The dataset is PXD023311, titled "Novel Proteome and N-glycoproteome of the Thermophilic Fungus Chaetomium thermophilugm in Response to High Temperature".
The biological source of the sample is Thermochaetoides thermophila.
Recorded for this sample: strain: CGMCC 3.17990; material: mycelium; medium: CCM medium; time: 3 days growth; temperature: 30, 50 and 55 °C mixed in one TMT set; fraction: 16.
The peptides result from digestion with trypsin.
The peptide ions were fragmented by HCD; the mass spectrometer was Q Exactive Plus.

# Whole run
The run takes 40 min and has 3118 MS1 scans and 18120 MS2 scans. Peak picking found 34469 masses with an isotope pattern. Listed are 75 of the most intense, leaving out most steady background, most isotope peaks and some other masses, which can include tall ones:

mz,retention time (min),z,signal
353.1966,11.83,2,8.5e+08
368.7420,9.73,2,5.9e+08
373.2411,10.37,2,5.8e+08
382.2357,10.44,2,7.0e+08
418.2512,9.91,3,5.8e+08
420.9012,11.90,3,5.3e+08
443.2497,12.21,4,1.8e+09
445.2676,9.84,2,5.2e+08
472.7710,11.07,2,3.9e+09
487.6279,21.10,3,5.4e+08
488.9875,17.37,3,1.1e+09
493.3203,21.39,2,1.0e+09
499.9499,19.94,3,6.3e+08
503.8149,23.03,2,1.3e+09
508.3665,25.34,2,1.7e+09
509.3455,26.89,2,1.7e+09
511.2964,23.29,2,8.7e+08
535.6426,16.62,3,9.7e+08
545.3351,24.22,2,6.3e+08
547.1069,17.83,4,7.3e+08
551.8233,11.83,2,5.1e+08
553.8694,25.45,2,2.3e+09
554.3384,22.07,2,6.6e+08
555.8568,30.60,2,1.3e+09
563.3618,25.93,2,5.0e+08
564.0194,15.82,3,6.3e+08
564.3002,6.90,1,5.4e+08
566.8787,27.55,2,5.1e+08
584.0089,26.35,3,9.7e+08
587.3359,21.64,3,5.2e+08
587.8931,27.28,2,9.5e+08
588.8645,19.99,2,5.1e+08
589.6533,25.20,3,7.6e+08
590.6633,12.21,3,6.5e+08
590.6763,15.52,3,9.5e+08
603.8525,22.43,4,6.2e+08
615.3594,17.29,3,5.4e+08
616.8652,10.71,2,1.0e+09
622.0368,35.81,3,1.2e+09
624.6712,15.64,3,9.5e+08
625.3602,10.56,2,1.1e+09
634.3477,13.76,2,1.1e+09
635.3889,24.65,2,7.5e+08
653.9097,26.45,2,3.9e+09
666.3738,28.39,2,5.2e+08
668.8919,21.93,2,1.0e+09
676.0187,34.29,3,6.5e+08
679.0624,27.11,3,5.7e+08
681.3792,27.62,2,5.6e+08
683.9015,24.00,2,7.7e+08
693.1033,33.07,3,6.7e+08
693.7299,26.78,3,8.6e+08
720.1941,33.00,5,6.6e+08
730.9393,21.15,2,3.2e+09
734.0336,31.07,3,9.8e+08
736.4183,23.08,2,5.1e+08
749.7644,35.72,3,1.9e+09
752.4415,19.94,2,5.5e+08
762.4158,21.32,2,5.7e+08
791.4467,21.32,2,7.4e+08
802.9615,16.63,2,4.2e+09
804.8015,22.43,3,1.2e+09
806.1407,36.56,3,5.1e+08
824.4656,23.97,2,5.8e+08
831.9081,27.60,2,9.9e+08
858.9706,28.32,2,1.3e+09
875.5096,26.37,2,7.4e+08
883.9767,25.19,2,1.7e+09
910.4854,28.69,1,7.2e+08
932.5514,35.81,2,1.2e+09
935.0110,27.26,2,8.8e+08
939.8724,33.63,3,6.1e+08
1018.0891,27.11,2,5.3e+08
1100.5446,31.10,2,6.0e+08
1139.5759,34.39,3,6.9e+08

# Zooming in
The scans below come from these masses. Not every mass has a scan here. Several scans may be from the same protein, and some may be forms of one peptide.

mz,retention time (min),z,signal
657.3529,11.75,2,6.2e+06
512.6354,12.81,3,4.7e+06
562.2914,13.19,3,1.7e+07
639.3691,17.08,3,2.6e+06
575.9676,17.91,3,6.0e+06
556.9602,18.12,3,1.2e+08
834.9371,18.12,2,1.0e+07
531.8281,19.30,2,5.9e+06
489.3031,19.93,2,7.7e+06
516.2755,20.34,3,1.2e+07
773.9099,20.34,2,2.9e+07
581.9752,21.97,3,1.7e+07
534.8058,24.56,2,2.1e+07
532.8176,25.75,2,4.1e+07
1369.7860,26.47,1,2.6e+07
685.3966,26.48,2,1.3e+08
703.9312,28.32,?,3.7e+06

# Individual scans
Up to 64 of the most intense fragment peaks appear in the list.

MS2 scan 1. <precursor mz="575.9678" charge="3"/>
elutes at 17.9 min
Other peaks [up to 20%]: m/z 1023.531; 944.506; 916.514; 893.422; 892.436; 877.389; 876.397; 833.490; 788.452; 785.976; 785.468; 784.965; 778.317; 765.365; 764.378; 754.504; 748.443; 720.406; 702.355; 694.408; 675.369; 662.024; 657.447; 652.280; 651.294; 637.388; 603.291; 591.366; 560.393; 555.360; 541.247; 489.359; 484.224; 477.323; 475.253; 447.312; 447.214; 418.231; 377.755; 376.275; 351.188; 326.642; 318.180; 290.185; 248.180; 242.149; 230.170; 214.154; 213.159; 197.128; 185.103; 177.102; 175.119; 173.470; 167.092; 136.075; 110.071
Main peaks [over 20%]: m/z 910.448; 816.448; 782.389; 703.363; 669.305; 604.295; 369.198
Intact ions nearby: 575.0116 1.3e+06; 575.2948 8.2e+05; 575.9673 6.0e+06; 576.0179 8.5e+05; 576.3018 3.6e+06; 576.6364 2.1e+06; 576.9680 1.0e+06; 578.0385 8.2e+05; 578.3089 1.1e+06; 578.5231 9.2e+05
Candidates:
* [+229.1629]-GMGEVIQLQGDH[+57.0215]R | 0.90
Protein: SUI1 domain-containing protein (CTHT_0011990, G0S115, Chaetomium thermophilum)
Fragment assignments: imm(H) at 110.071, y1 at 175.119, y2^2+ at 185.103, internal VI at 213.159, internal IQ-28 at 214.154, tag ion at 230.170, internal IQ at 242.149, y5-17^2+ at 326.642, y2-18 at 351.188, y2 at 369.198, b2 at 418.231, y7-17^2+ at 447.214, b3 at 475.253, y3 at 484.224, y4 at 541.247, b4 at 604.295, y5-18 at 651.294, y5-17 at 652.280, y5 at 669.305, a5 at 675.369, b5 at 703.363, y6-18 at 764.378, y6-17 at 765.365, y6 at 782.389, a6 at 788.452, b6 at 816.448, y7-18 at 892.436, y7-17 at 893.422, y7 at 910.448, a7 at 916.514, b7 at 944.506, y8 at 1023.531

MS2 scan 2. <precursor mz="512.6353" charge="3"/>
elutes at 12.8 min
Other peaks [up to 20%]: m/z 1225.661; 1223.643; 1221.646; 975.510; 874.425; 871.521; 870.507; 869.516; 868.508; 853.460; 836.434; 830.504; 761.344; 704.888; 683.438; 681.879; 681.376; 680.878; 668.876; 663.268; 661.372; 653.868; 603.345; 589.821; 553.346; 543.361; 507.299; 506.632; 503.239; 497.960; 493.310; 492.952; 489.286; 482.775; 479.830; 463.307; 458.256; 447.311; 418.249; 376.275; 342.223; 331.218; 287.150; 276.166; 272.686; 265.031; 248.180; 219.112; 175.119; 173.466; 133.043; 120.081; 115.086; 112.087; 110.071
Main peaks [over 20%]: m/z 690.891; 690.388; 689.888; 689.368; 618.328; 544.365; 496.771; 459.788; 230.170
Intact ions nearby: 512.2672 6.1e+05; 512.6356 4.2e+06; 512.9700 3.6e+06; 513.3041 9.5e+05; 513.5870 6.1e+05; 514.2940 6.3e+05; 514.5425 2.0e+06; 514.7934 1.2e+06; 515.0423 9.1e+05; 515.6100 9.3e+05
Candidates:
* [+229.1629]-TSAEAFRPAK[+229.1629] | 0.99
Protein: Nucleoporin NUP84 (NUP84, G0SER9, Chaetomium thermophilum)
Fragment assignments: imm(R-17) at 112.087, imm(F) at 120.081, tag ion at 230.170, y3^2+ at 272.686, b1 at 331.218, y4-17^2+ at 342.223, y1 at 376.275, b2 at 418.249, y2 at 447.311, y6^2+ at 459.788, b3 at 489.286, b7^2+ at 496.771, p-18^3+ at 506.632, y3 at 544.365, y9^2+ at 603.345, b4 at 618.328, a5 at 661.372, y4-17 at 683.438, b5 at 689.368, y5-17 at 830.504, b6 at 836.434, b7-17 at 975.510

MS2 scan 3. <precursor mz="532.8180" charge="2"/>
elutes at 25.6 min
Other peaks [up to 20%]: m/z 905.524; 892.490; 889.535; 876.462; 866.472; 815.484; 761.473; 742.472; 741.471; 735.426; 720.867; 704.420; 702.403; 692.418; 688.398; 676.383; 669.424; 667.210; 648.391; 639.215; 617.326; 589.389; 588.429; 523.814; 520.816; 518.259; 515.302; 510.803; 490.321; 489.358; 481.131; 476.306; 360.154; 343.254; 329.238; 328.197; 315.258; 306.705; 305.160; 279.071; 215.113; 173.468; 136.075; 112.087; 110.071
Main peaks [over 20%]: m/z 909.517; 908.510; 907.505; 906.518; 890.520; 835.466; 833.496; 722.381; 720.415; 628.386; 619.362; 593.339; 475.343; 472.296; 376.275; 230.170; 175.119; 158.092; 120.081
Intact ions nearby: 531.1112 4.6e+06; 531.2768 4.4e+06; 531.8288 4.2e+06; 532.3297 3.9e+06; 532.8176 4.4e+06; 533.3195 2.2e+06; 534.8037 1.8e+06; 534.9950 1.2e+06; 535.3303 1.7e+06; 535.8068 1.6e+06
Candidates:
* [+229.1629]-LEFTLGR | 0.99
Protein: COP9 signalosome complex subunit 2 (CTHT_0001200, G0RZ03, Chaetomium thermophilum)
Fragment assignments: imm(R-17) at 112.087, imm(F) at 120.081, y1-17 at 158.092, y1 at 175.119, y2-17 at 215.113, tag ion at 230.170, a1 at 315.258, y3-17 at 328.197, b1 at 343.254, b2 at 472.296, p-18^2+ at 523.814, y5 at 593.339, b3 at 619.362, a4 at 692.418, b4-18 at 702.403, b4 at 720.415, y6 at 722.381, b5-18 at 815.484, b5 at 833.496, b6 at 890.520

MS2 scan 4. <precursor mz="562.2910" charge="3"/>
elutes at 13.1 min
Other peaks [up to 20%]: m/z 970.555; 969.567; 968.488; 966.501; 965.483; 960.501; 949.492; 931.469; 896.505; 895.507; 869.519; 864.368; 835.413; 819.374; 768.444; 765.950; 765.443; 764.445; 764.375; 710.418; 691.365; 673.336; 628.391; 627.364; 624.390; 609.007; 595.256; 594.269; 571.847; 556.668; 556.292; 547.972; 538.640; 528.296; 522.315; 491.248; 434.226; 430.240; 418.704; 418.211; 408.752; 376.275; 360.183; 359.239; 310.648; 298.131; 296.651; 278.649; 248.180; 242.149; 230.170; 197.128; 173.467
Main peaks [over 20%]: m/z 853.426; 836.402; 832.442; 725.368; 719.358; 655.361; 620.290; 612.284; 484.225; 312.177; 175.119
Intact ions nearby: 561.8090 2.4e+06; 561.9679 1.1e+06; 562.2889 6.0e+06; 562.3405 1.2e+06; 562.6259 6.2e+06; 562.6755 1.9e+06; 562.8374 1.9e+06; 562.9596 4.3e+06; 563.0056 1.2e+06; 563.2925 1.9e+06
Candidates:
* [+229.1629]-GM[+15.9949]GEVIQLQGDHR | 0.99
Protein: SUI1 domain-containing protein (CTHT_0011990, G0S115, Chaetomium thermophilum)
Fragment assignments: y1 at 175.119, tag ion at 230.170, internal IQ at 242.149, y5-17^2+ at 298.131, y2 at 312.177, y7-18^2+ at 418.211, y7-17^2+ at 418.704, b2 at 434.226, y4 at 484.225, b3 at 491.248, p-18^3+ at 556.292, y5-18 at 594.269, y5-17 at 595.256, y5 at 612.284, b4 at 620.290, b5-64 at 655.361, a5 at 691.365, b5 at 719.358, y6 at 725.368, b6-64 at 768.444, b6 at 832.442, y7-18 at 835.413, y7-17 at 836.402, y7 at 853.426, b7-64 at 896.505, y8-17 at 949.492, b7 at 960.501, y8 at 966.501

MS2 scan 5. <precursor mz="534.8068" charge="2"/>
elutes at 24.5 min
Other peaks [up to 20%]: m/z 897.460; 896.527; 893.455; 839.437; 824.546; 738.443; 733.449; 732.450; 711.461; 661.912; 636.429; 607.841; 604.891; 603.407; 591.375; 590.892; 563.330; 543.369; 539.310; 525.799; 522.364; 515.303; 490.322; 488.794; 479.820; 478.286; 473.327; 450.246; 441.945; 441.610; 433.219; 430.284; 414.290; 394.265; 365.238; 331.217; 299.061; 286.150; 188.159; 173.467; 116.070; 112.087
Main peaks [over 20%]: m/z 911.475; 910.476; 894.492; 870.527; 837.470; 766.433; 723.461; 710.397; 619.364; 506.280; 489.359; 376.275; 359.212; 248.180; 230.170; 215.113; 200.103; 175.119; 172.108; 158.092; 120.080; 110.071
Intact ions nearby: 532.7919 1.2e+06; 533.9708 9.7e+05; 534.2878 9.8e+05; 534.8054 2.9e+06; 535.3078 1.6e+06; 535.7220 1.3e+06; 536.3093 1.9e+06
Candidates:
* [+229.1629]-EFIFAGR | 0.99
Protein: Aminopeptidase-like protein (CTHT_0065300, G0SG74, Chaetomium thermophilum)
Fragment assignments: imm(R-17) at 112.087, imm(F) at 120.080, y1-17 at 158.092, y1 at 175.119, y2-17 at 215.113, tag ion at 230.170, y3-17 at 286.150, a1 at 331.217, b1 at 359.212, y4-17 at 433.219, y4 at 450.246, a2 at 478.286, b2 at 506.280, p-18^2+ at 525.799, y5 at 563.330, a3 at 591.375, b3 at 619.364, y6 at 710.397, a4 at 738.443, b4 at 766.433, b5 at 837.470, b6 at 894.492

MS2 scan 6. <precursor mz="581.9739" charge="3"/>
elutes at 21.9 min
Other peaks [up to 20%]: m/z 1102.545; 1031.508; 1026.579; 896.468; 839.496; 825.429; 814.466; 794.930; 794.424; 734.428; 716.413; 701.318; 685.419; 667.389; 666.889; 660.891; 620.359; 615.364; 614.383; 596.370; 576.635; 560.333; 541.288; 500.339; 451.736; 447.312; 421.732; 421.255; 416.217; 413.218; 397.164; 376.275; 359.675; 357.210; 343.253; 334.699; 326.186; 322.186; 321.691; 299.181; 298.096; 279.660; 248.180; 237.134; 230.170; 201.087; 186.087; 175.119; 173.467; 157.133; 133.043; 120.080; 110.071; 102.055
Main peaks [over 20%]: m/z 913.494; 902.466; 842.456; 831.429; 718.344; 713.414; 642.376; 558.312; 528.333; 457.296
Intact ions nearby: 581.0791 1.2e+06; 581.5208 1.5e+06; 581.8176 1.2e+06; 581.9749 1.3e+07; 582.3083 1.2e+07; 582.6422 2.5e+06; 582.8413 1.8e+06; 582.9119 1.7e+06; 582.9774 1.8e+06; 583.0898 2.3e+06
Candidates:
* [+229.1629]-INANAEAIC[+57.0215]HVFR | 0.99
Protein: cystathionine gamma-synthase (CTHT_0048260, G0SAY7, Chaetomium thermophilum)
Fragment assignments: imm(E) at 102.055, imm(H) at 110.071, imm(F) at 120.080, imm(C(cam)) at 133.043, y1 at 175.119, internal NA at 186.087, internal AE at 201.087, tag ion at 230.170, internal HV at 237.134, y4^2+ at 279.660, internal C[+57.0215]H at 298.096, y2 at 322.186, b1 at 343.253, y5^2+ at 359.675, internal C[+57.0215]HV at 397.164, y6^2+ at 416.217, y3 at 421.255, y7^2+ at 451.736, b2 at 457.296, a3 at 500.339, b3 at 528.333, y4-17 at 541.288, y4 at 558.312, a4 at 614.383, b4 at 642.376, a5 at 685.419, y5-17 at 701.318, b5 at 713.414, y5 at 718.344, a6 at 814.466, b6-17 at 825.429, y6 at 831.429, b6 at 842.456, b7-17 at 896.468, y7 at 902.466, b7 at 913.494, b8 at 1026.579, y8 at 1031.508, y9 at 1102.545

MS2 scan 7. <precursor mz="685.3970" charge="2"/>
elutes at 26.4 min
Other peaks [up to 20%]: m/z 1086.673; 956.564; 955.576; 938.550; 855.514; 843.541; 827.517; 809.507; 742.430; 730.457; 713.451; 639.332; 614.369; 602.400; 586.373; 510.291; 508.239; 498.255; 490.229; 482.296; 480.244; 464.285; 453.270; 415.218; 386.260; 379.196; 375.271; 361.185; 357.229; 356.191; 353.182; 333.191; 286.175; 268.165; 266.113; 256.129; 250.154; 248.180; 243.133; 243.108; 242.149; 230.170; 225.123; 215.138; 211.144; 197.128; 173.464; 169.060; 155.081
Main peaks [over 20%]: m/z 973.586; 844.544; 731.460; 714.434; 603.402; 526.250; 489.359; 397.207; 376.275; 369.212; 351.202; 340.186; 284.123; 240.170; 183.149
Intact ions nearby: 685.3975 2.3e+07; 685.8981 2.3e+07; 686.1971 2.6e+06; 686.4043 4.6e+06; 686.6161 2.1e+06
Candidates:
* [+42.0106]-SGPIEIQNLK[+229.1629] | 0.99
Protein: SUI1 domain-containing protein (CTHT_0011990, G0S115, Chaetomium thermophilum)
Fragment assignments: internal GP at 155.081, b2-18 at 169.060, internal PI-28 at 183.149, internal PI at 211.144, internal IE-28 at 215.138, internal IE-18 at 225.123, tag ion at 230.170, internal IQ at 242.149, internal QN at 243.108, internal IE at 243.133, a3 at 256.129, b3-18 at 266.113, internal GPI at 268.165, b3 at 284.123, internal PIE at 340.186, internal IQN at 356.191, a4 at 369.212, y1 at 376.275, b4-18 at 379.196, b4 at 397.207, internal PIEI at 453.270, y2 at 489.359, a5 at 498.255, b5-18 at 508.239, b5 at 526.250, y3-17 at 586.373, y3 at 603.402, b6 at 639.332, y4-18 at 713.451, y4-17 at 714.434, y4 at 731.460, y5-17 at 827.517, y5 at 844.544, y6-18 at 955.576, y6-17 at 956.564, y6 at 973.586, y7 at 1086.673

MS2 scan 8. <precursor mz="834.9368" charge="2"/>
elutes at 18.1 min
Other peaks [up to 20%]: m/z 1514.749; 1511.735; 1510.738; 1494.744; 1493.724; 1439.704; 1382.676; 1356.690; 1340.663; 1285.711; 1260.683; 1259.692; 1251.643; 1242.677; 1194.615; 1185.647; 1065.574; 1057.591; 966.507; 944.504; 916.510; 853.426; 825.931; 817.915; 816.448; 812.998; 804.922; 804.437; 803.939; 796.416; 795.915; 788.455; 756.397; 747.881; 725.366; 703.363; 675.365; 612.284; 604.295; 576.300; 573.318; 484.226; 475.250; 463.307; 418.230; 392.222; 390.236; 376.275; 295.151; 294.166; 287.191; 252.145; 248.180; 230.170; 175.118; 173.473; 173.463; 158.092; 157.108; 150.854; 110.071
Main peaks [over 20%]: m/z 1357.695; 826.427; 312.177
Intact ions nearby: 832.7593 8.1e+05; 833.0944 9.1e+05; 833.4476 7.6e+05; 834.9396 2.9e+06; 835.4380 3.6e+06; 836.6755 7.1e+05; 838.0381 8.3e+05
Compared with scan 1, the neutral mass is about 57.02 Da lighter. The peaks in common include that scan's b2, b3, b4, b5, b6, b7 and y1. Shifted by that mass: scan 1's y2 to 312.177, y4 to 484.226, y5 to 612.284, y6 to 725.366, y7 to 853.426.
Candidates:
* [+229.1629]-GMGEVIQLQGDHR | 0.99
Protein: SUI1 domain-containing protein (CTHT_0011990, G0S115, Chaetomium thermophilum)
Fragment assignments: imm(H) at 110.071, y1-18 at 157.108, y1-17 at 158.092, y1 at 175.118, tag ion at 230.170, b1 at 287.191, y2-18 at 294.166, y2-17 at 295.151, y2 at 312.177, a2 at 390.236, b2 at 418.230, b3 at 475.250, y4 at 484.226, a4 at 576.300, b4 at 604.295, y5 at 612.284, a5 at 675.365, b5 at 703.363, y6 at 725.366, b12^2+ at 747.881, a6 at 788.455, b6 at 816.448, p-18^2+ at 825.931, p-17^2+ at 826.427, y7 at 853.426, a7 at 916.510, b7 at 944.504, y8 at 966.507, b8 at 1057.591, y9 at 1065.574, b9 at 1185.647, y10 at 1194.615, b10 at 1242.677, y11 at 1251.643, b11-17 at 1340.663, b11 at 1357.695, y12 at 1382.676, b12 at 1494.744

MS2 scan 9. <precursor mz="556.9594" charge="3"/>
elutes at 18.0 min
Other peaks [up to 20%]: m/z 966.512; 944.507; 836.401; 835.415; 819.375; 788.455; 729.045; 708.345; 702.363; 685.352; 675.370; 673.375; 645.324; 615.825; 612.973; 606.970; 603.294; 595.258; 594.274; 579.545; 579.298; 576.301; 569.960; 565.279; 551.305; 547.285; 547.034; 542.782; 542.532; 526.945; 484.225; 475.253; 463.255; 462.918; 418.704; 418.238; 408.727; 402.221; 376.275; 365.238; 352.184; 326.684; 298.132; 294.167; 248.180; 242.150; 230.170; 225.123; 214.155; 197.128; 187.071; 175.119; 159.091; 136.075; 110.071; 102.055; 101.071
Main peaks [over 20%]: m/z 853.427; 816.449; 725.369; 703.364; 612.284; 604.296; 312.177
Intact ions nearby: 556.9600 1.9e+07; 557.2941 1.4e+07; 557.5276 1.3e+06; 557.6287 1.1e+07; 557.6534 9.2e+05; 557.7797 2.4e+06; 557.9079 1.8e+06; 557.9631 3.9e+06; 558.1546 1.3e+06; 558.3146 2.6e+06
The same neutral mass as scan 8, in a different charge state and at about the same time. Recurring here: scan 8's b7, y1, y2, y4, y5, y6, y7 and y8.
Candidates:
* [+229.1629]-GMGEVIQLQGDHR | 0.99
Protein: SUI1 domain-containing protein (CTHT_0011990, G0S115, Chaetomium thermophilum)
Fragment assignments: imm(Q) at 101.071, imm(E) at 102.055, imm(H) at 110.071, y1 at 175.119, internal GE at 187.071, internal IQ-28 at 214.155, tag ion at 230.170, internal IQ at 242.150, y2-18 at 294.167, y5-17^2+ at 298.132, y2 at 312.177, y7-17^2+ at 418.704, b3 at 475.253, y4 at 484.225, a4 at 576.301, y5-18 at 594.274, y5-17 at 595.258, b4 at 604.296, y5 at 612.284, a5 at 675.370, b5-18 at 685.352, b5 at 703.364, y6-17 at 708.345, y6 at 725.369, a6 at 788.455, b6 at 816.449, y7-18 at 835.415, y7-17 at 836.401, y7 at 853.427, b7 at 944.507, y8 at 966.512

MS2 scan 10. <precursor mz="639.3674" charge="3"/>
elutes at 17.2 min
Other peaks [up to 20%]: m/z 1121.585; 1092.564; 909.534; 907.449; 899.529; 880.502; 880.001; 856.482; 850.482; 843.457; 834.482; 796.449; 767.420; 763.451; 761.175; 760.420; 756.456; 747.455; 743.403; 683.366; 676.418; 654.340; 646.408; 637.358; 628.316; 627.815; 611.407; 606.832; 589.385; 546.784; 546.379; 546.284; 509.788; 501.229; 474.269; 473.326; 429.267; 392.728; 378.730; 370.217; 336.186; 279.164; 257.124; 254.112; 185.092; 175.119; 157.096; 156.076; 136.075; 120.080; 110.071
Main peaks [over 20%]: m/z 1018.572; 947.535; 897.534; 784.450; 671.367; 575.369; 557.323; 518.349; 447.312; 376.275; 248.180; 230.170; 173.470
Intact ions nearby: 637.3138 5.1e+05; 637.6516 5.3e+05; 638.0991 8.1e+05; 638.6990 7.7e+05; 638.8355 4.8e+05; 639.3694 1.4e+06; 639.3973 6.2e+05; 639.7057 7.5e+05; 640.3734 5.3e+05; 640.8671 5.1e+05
Candidates:
* [+229.1629]-AVDAAVAAAATAGDVGK[+229.1629] | 0.40
* another sequence or form | 0.60
Protein: RNA polymerase II transcription factor B subunit 3 (CTHT_0060790, G0SF48, Chaetomium thermophilum), if the peptide is right
Fragment assignments: tag ion at 230.170, y1 at 376.275, y8^2+ at 474.269, y9^2+ at 509.788, b8-18 at 880.502, y8 at 947.535, y9 at 1018.572

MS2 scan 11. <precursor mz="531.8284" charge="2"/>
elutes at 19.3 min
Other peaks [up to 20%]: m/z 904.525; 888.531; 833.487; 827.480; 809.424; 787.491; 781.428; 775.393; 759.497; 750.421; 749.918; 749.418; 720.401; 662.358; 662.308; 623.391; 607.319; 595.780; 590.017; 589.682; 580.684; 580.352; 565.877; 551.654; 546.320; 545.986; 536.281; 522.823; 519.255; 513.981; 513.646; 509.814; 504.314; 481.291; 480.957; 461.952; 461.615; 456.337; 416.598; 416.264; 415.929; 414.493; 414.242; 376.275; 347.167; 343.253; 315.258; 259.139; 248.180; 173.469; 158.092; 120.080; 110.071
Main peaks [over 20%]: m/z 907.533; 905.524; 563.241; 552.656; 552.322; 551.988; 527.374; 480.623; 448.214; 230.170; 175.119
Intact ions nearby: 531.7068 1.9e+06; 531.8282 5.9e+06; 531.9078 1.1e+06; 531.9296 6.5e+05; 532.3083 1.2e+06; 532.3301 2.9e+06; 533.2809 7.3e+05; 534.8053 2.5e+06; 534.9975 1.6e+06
Candidates:
* [+229.1629]-LIAPYTR | 0.95
Protein: COP9 signalosome complex subunit 2 (CTHT_0001200, G0RZ03, Chaetomium thermophilum)
Fragment assignments: y1-17 at 158.092, y1 at 175.119, tag ion at 230.170, y2-17 at 259.139, a1 at 315.258, b1 at 343.253, b2 at 456.337, y4-17 at 519.255, p-18^2+ at 522.823, b3 at 527.374, y4 at 536.281, y5 at 607.319, y6 at 720.401, a5 at 759.497, b5 at 787.491, b6 at 888.531

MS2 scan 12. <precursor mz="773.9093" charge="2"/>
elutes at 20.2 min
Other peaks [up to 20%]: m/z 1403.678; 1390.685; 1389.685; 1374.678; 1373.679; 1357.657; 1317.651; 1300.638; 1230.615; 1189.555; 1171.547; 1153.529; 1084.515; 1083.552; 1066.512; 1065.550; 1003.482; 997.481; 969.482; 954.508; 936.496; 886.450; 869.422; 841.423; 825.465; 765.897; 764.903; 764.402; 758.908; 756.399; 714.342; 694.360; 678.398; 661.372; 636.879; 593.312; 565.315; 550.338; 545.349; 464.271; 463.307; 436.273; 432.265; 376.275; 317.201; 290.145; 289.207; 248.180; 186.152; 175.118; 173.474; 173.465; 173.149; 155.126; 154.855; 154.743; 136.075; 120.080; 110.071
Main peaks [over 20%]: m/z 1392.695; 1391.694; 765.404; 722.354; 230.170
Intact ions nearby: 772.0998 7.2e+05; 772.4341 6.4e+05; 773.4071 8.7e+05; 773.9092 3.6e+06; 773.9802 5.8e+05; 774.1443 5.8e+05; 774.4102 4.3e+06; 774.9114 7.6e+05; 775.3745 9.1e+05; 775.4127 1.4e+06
Candidates:
* [+229.1629]-SFEEFQSSK[+229.1629] | 0.99
Protein: ATP-grasp domain-containing protein (CTHT_0064190, G0SEL7, Chaetomium thermophilum)
Fragment assignments: imm(F) at 120.080, tag ion at 230.170, a1 at 289.207, b1 at 317.201, y1 at 376.275, a2 at 436.273, y2 at 463.307, b2 at 464.271, y3 at 550.338, a3 at 565.315, b3 at 593.312, y4-17 at 661.372, y4 at 678.398, a4 at 694.360, b4 at 722.354, p-18^2+ at 764.903, p-18^2+ iso1 at 765.404, y5 at 825.465, a5 at 841.423, b5 at 869.422, y6-18 at 936.496, y6 at 954.508, a6 at 969.482, b6 at 997.481, b7-18 at 1066.512, y7 at 1083.552, b7 at 1084.515, b8-18 at 1153.529, b8 at 1171.547, y8 at 1230.615

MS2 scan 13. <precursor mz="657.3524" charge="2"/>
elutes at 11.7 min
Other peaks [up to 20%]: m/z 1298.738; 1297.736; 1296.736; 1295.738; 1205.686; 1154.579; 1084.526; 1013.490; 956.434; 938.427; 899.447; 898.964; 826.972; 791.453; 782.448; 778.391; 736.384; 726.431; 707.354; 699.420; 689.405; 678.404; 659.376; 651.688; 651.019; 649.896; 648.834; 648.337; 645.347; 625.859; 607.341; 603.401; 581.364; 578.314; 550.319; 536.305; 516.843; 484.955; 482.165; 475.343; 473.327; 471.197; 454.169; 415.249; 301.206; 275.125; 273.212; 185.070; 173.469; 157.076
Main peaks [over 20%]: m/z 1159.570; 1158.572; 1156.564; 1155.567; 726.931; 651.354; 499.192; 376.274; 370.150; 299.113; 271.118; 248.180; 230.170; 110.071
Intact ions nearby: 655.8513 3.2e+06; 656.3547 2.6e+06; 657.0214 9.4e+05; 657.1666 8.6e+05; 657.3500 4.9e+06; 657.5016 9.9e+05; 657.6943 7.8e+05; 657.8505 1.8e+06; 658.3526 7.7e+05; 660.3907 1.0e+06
Candidates:
* [+229.1629]-ANYEAC[+57.0215]K[+229.1629] | 0.90
Protein: cystathionine gamma-synthase (CTHT_0048260, G0SAY7, Chaetomium thermophilum)
Fragment assignments: tag ion at 230.170, a1 at 273.212, b1 at 301.206, y1 at 376.274, b2 at 415.249, y2 at 536.305, a3 at 550.319, b3 at 578.314, y3 at 607.341, p-18^2+ at 648.337, p-17^2+ at 648.834, b4 at 707.354, y4 at 736.384, b5 at 778.391, y5 at 899.447, b6 at 938.427, y6 at 1013.490

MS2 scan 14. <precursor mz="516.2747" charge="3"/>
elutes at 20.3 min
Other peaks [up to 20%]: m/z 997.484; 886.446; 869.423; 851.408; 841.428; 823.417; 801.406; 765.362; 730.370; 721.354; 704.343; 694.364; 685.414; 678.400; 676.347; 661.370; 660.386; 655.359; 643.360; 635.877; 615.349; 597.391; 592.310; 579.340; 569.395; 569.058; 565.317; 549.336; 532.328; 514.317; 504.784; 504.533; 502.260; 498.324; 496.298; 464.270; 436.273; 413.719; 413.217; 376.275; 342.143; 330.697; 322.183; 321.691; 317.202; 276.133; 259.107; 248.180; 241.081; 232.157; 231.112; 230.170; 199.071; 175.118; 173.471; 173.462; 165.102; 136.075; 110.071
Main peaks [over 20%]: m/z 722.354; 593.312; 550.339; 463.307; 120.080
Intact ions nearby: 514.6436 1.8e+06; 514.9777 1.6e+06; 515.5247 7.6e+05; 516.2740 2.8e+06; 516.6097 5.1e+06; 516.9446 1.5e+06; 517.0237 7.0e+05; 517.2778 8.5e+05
Same neutral mass as scan 12, in a different charge state and at about the same time. Recurring here: that scan's b3, b4, b5, b6, y1, y2, y3 and y4.
Candidates:
* [+229.1629]-SFEEFQSSK[+229.1629] | 0.99
Protein: ATP-grasp domain-containing protein (CTHT_0064190, G0SEL7, Chaetomium thermophilum)
Fragment assignments: imm(F) at 120.080, tag ion at 230.170, y2^2+ at 232.157, internal FQ at 276.133, b1 at 317.202, y4-18^2+ at 330.697, y1 at 376.275, a2 at 436.273, y2 at 463.307, b2 at 464.270, y3-18 at 532.328, y3 at 550.339, a3 at 565.317, b3 at 593.312, y4-18 at 660.386, y4-17 at 661.370, y4 at 678.400, a4 at 694.364, b4-18 at 704.343, b4 at 722.354, a5 at 841.428, b5-18 at 851.408, b5 at 869.423, b6 at 997.484

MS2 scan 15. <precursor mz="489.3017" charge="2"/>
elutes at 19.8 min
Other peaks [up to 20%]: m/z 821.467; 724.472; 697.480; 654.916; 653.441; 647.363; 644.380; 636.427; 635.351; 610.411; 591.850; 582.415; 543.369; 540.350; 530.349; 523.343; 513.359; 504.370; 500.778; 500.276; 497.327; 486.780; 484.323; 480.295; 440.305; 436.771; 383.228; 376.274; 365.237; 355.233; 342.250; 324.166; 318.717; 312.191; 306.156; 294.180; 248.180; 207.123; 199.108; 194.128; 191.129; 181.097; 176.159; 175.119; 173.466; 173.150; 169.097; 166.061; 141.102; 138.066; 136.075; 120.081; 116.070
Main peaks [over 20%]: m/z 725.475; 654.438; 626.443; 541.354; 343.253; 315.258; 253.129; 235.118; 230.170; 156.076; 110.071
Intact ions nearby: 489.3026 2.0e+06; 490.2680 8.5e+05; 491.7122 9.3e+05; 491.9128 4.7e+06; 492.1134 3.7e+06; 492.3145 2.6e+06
Candidates:
* [+229.1629]-IPTLAPH | 0.98
Protein: Aminopeptidase-like protein (CTHT_0065300, G0SG74, Chaetomium thermophilum)
Fragment assignments: imm(H) at 110.071, y1-18 at 138.066, internal AP-28 at 141.102, y1 at 156.076, internal AP at 169.097, internal PT-18 at 181.097, internal PT at 199.108, tag ion at 230.170, y2-18 at 235.118, y2 at 253.129, internal PTL-18 at 294.180, y3-18 at 306.156, internal PTL at 312.191, a1 at 315.258, y3 at 324.166, b1 at 343.253, internal PTLA at 383.228, b2 at 440.305, p-18^2+ at 480.295, a3 at 513.359, b3-18 at 523.343, b3 at 541.354, a4 at 626.443, y6 at 635.351, b4-18 at 636.427, b4 at 654.438, a5 at 697.480, b5 at 725.475

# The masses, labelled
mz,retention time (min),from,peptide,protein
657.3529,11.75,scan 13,[+229.1629]-ANYEAC[+57.0215]K[+229.1629],cystathionine gamma-synthase (G0SAY7)
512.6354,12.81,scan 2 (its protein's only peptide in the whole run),[+229.1629]-TSAEAFRPAK[+229.1629],NUP84 (rests on one peptide)
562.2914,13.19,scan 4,[+229.1629]-GM[+15.9949]GEVIQLQGDHR,SUI1 domain-containing protein (G0S115)
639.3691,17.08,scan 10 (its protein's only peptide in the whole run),[+229.1629]-AVDAAVAAAATAGDVGK[+229.1629] (only a guess),"RNA polymerase II transcription factor B subunit 3 (G0SF48), if the peptide is right (rests on one peptide)"
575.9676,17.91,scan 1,[+229.1629]-GMGEVIQLQGDH[+57.0215]R,SUI1 domain-containing protein (G0S115)
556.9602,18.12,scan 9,[+229.1629]-GMGEVIQLQGDHR,SUI1 domain-containing protein (G0S115)
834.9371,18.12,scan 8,[+229.1629]-GMGEVIQLQGDHR,SUI1 domain-containing protein (G0S115)
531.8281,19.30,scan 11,[+229.1629]-LIAPYTR,COP9 signalosome complex subunit 2 (G0RZ03)
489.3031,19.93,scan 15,[+229.1629]-IPTLAPH,Aminopeptidase-like protein (G0SG74)
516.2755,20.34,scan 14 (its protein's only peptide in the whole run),[+229.1629]-SFEEFQSSK[+229.1629],ATP-grasp domain-containing protein (G0SEL7) (rests on one peptide)
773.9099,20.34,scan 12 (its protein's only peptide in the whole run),[+229.1629]-SFEEFQSSK[+229.1629],ATP-grasp domain-containing protein (G0SEL7) (rests on one peptide)
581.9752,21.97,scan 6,[+229.1629]-INANAEAIC[+57.0215]HVFR,cystathionine gamma-synthase (G0SAY7)
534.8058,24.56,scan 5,[+229.1629]-EFIFAGR,Aminopeptidase-like protein (G0SG74)
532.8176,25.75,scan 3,[+229.1629]-LEFTLGR,COP9 signalosome complex subunit 2 (G0RZ03)
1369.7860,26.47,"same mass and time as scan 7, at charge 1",[+42.0106]-SGPIEIQNLK[+229.1629],SUI1 domain-containing protein (G0S115)
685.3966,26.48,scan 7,[+42.0106]-SGPIEIQNLK[+229.1629],SUI1 domain-containing protein (G0S115)
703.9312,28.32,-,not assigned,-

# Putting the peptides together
- Scans 1, 4, 7, 8 and 9: 2 peptides of SUI1 domain-containing protein (CTHT_0011990, G0S115, Chaetomium thermophilum). These scans cover residues 2-11 and 83-95 of its 121 residues.
- Scans 3 and 11: 2 peptides of COP9 signalosome complex subunit 2 (CTHT_0001200, G0RZ03, Chaetomium thermophilum). These scans cover residues 77-83 and 364-370 of its 500 residues.
- Scans 5 and 15: 2 peptides of Aminopeptidase-like protein (CTHT_0065300, G0SG74, Chaetomium thermophilum). These scans cover residues 204-210 and 298-304 of its 519 residues.
- Scans 6 and 13: 2 peptides of cystathionine gamma-synthase (CTHT_0048260, G0SAY7, Chaetomium thermophilum). These scans cover residues 477-489 and 507-513 of its 621 residues.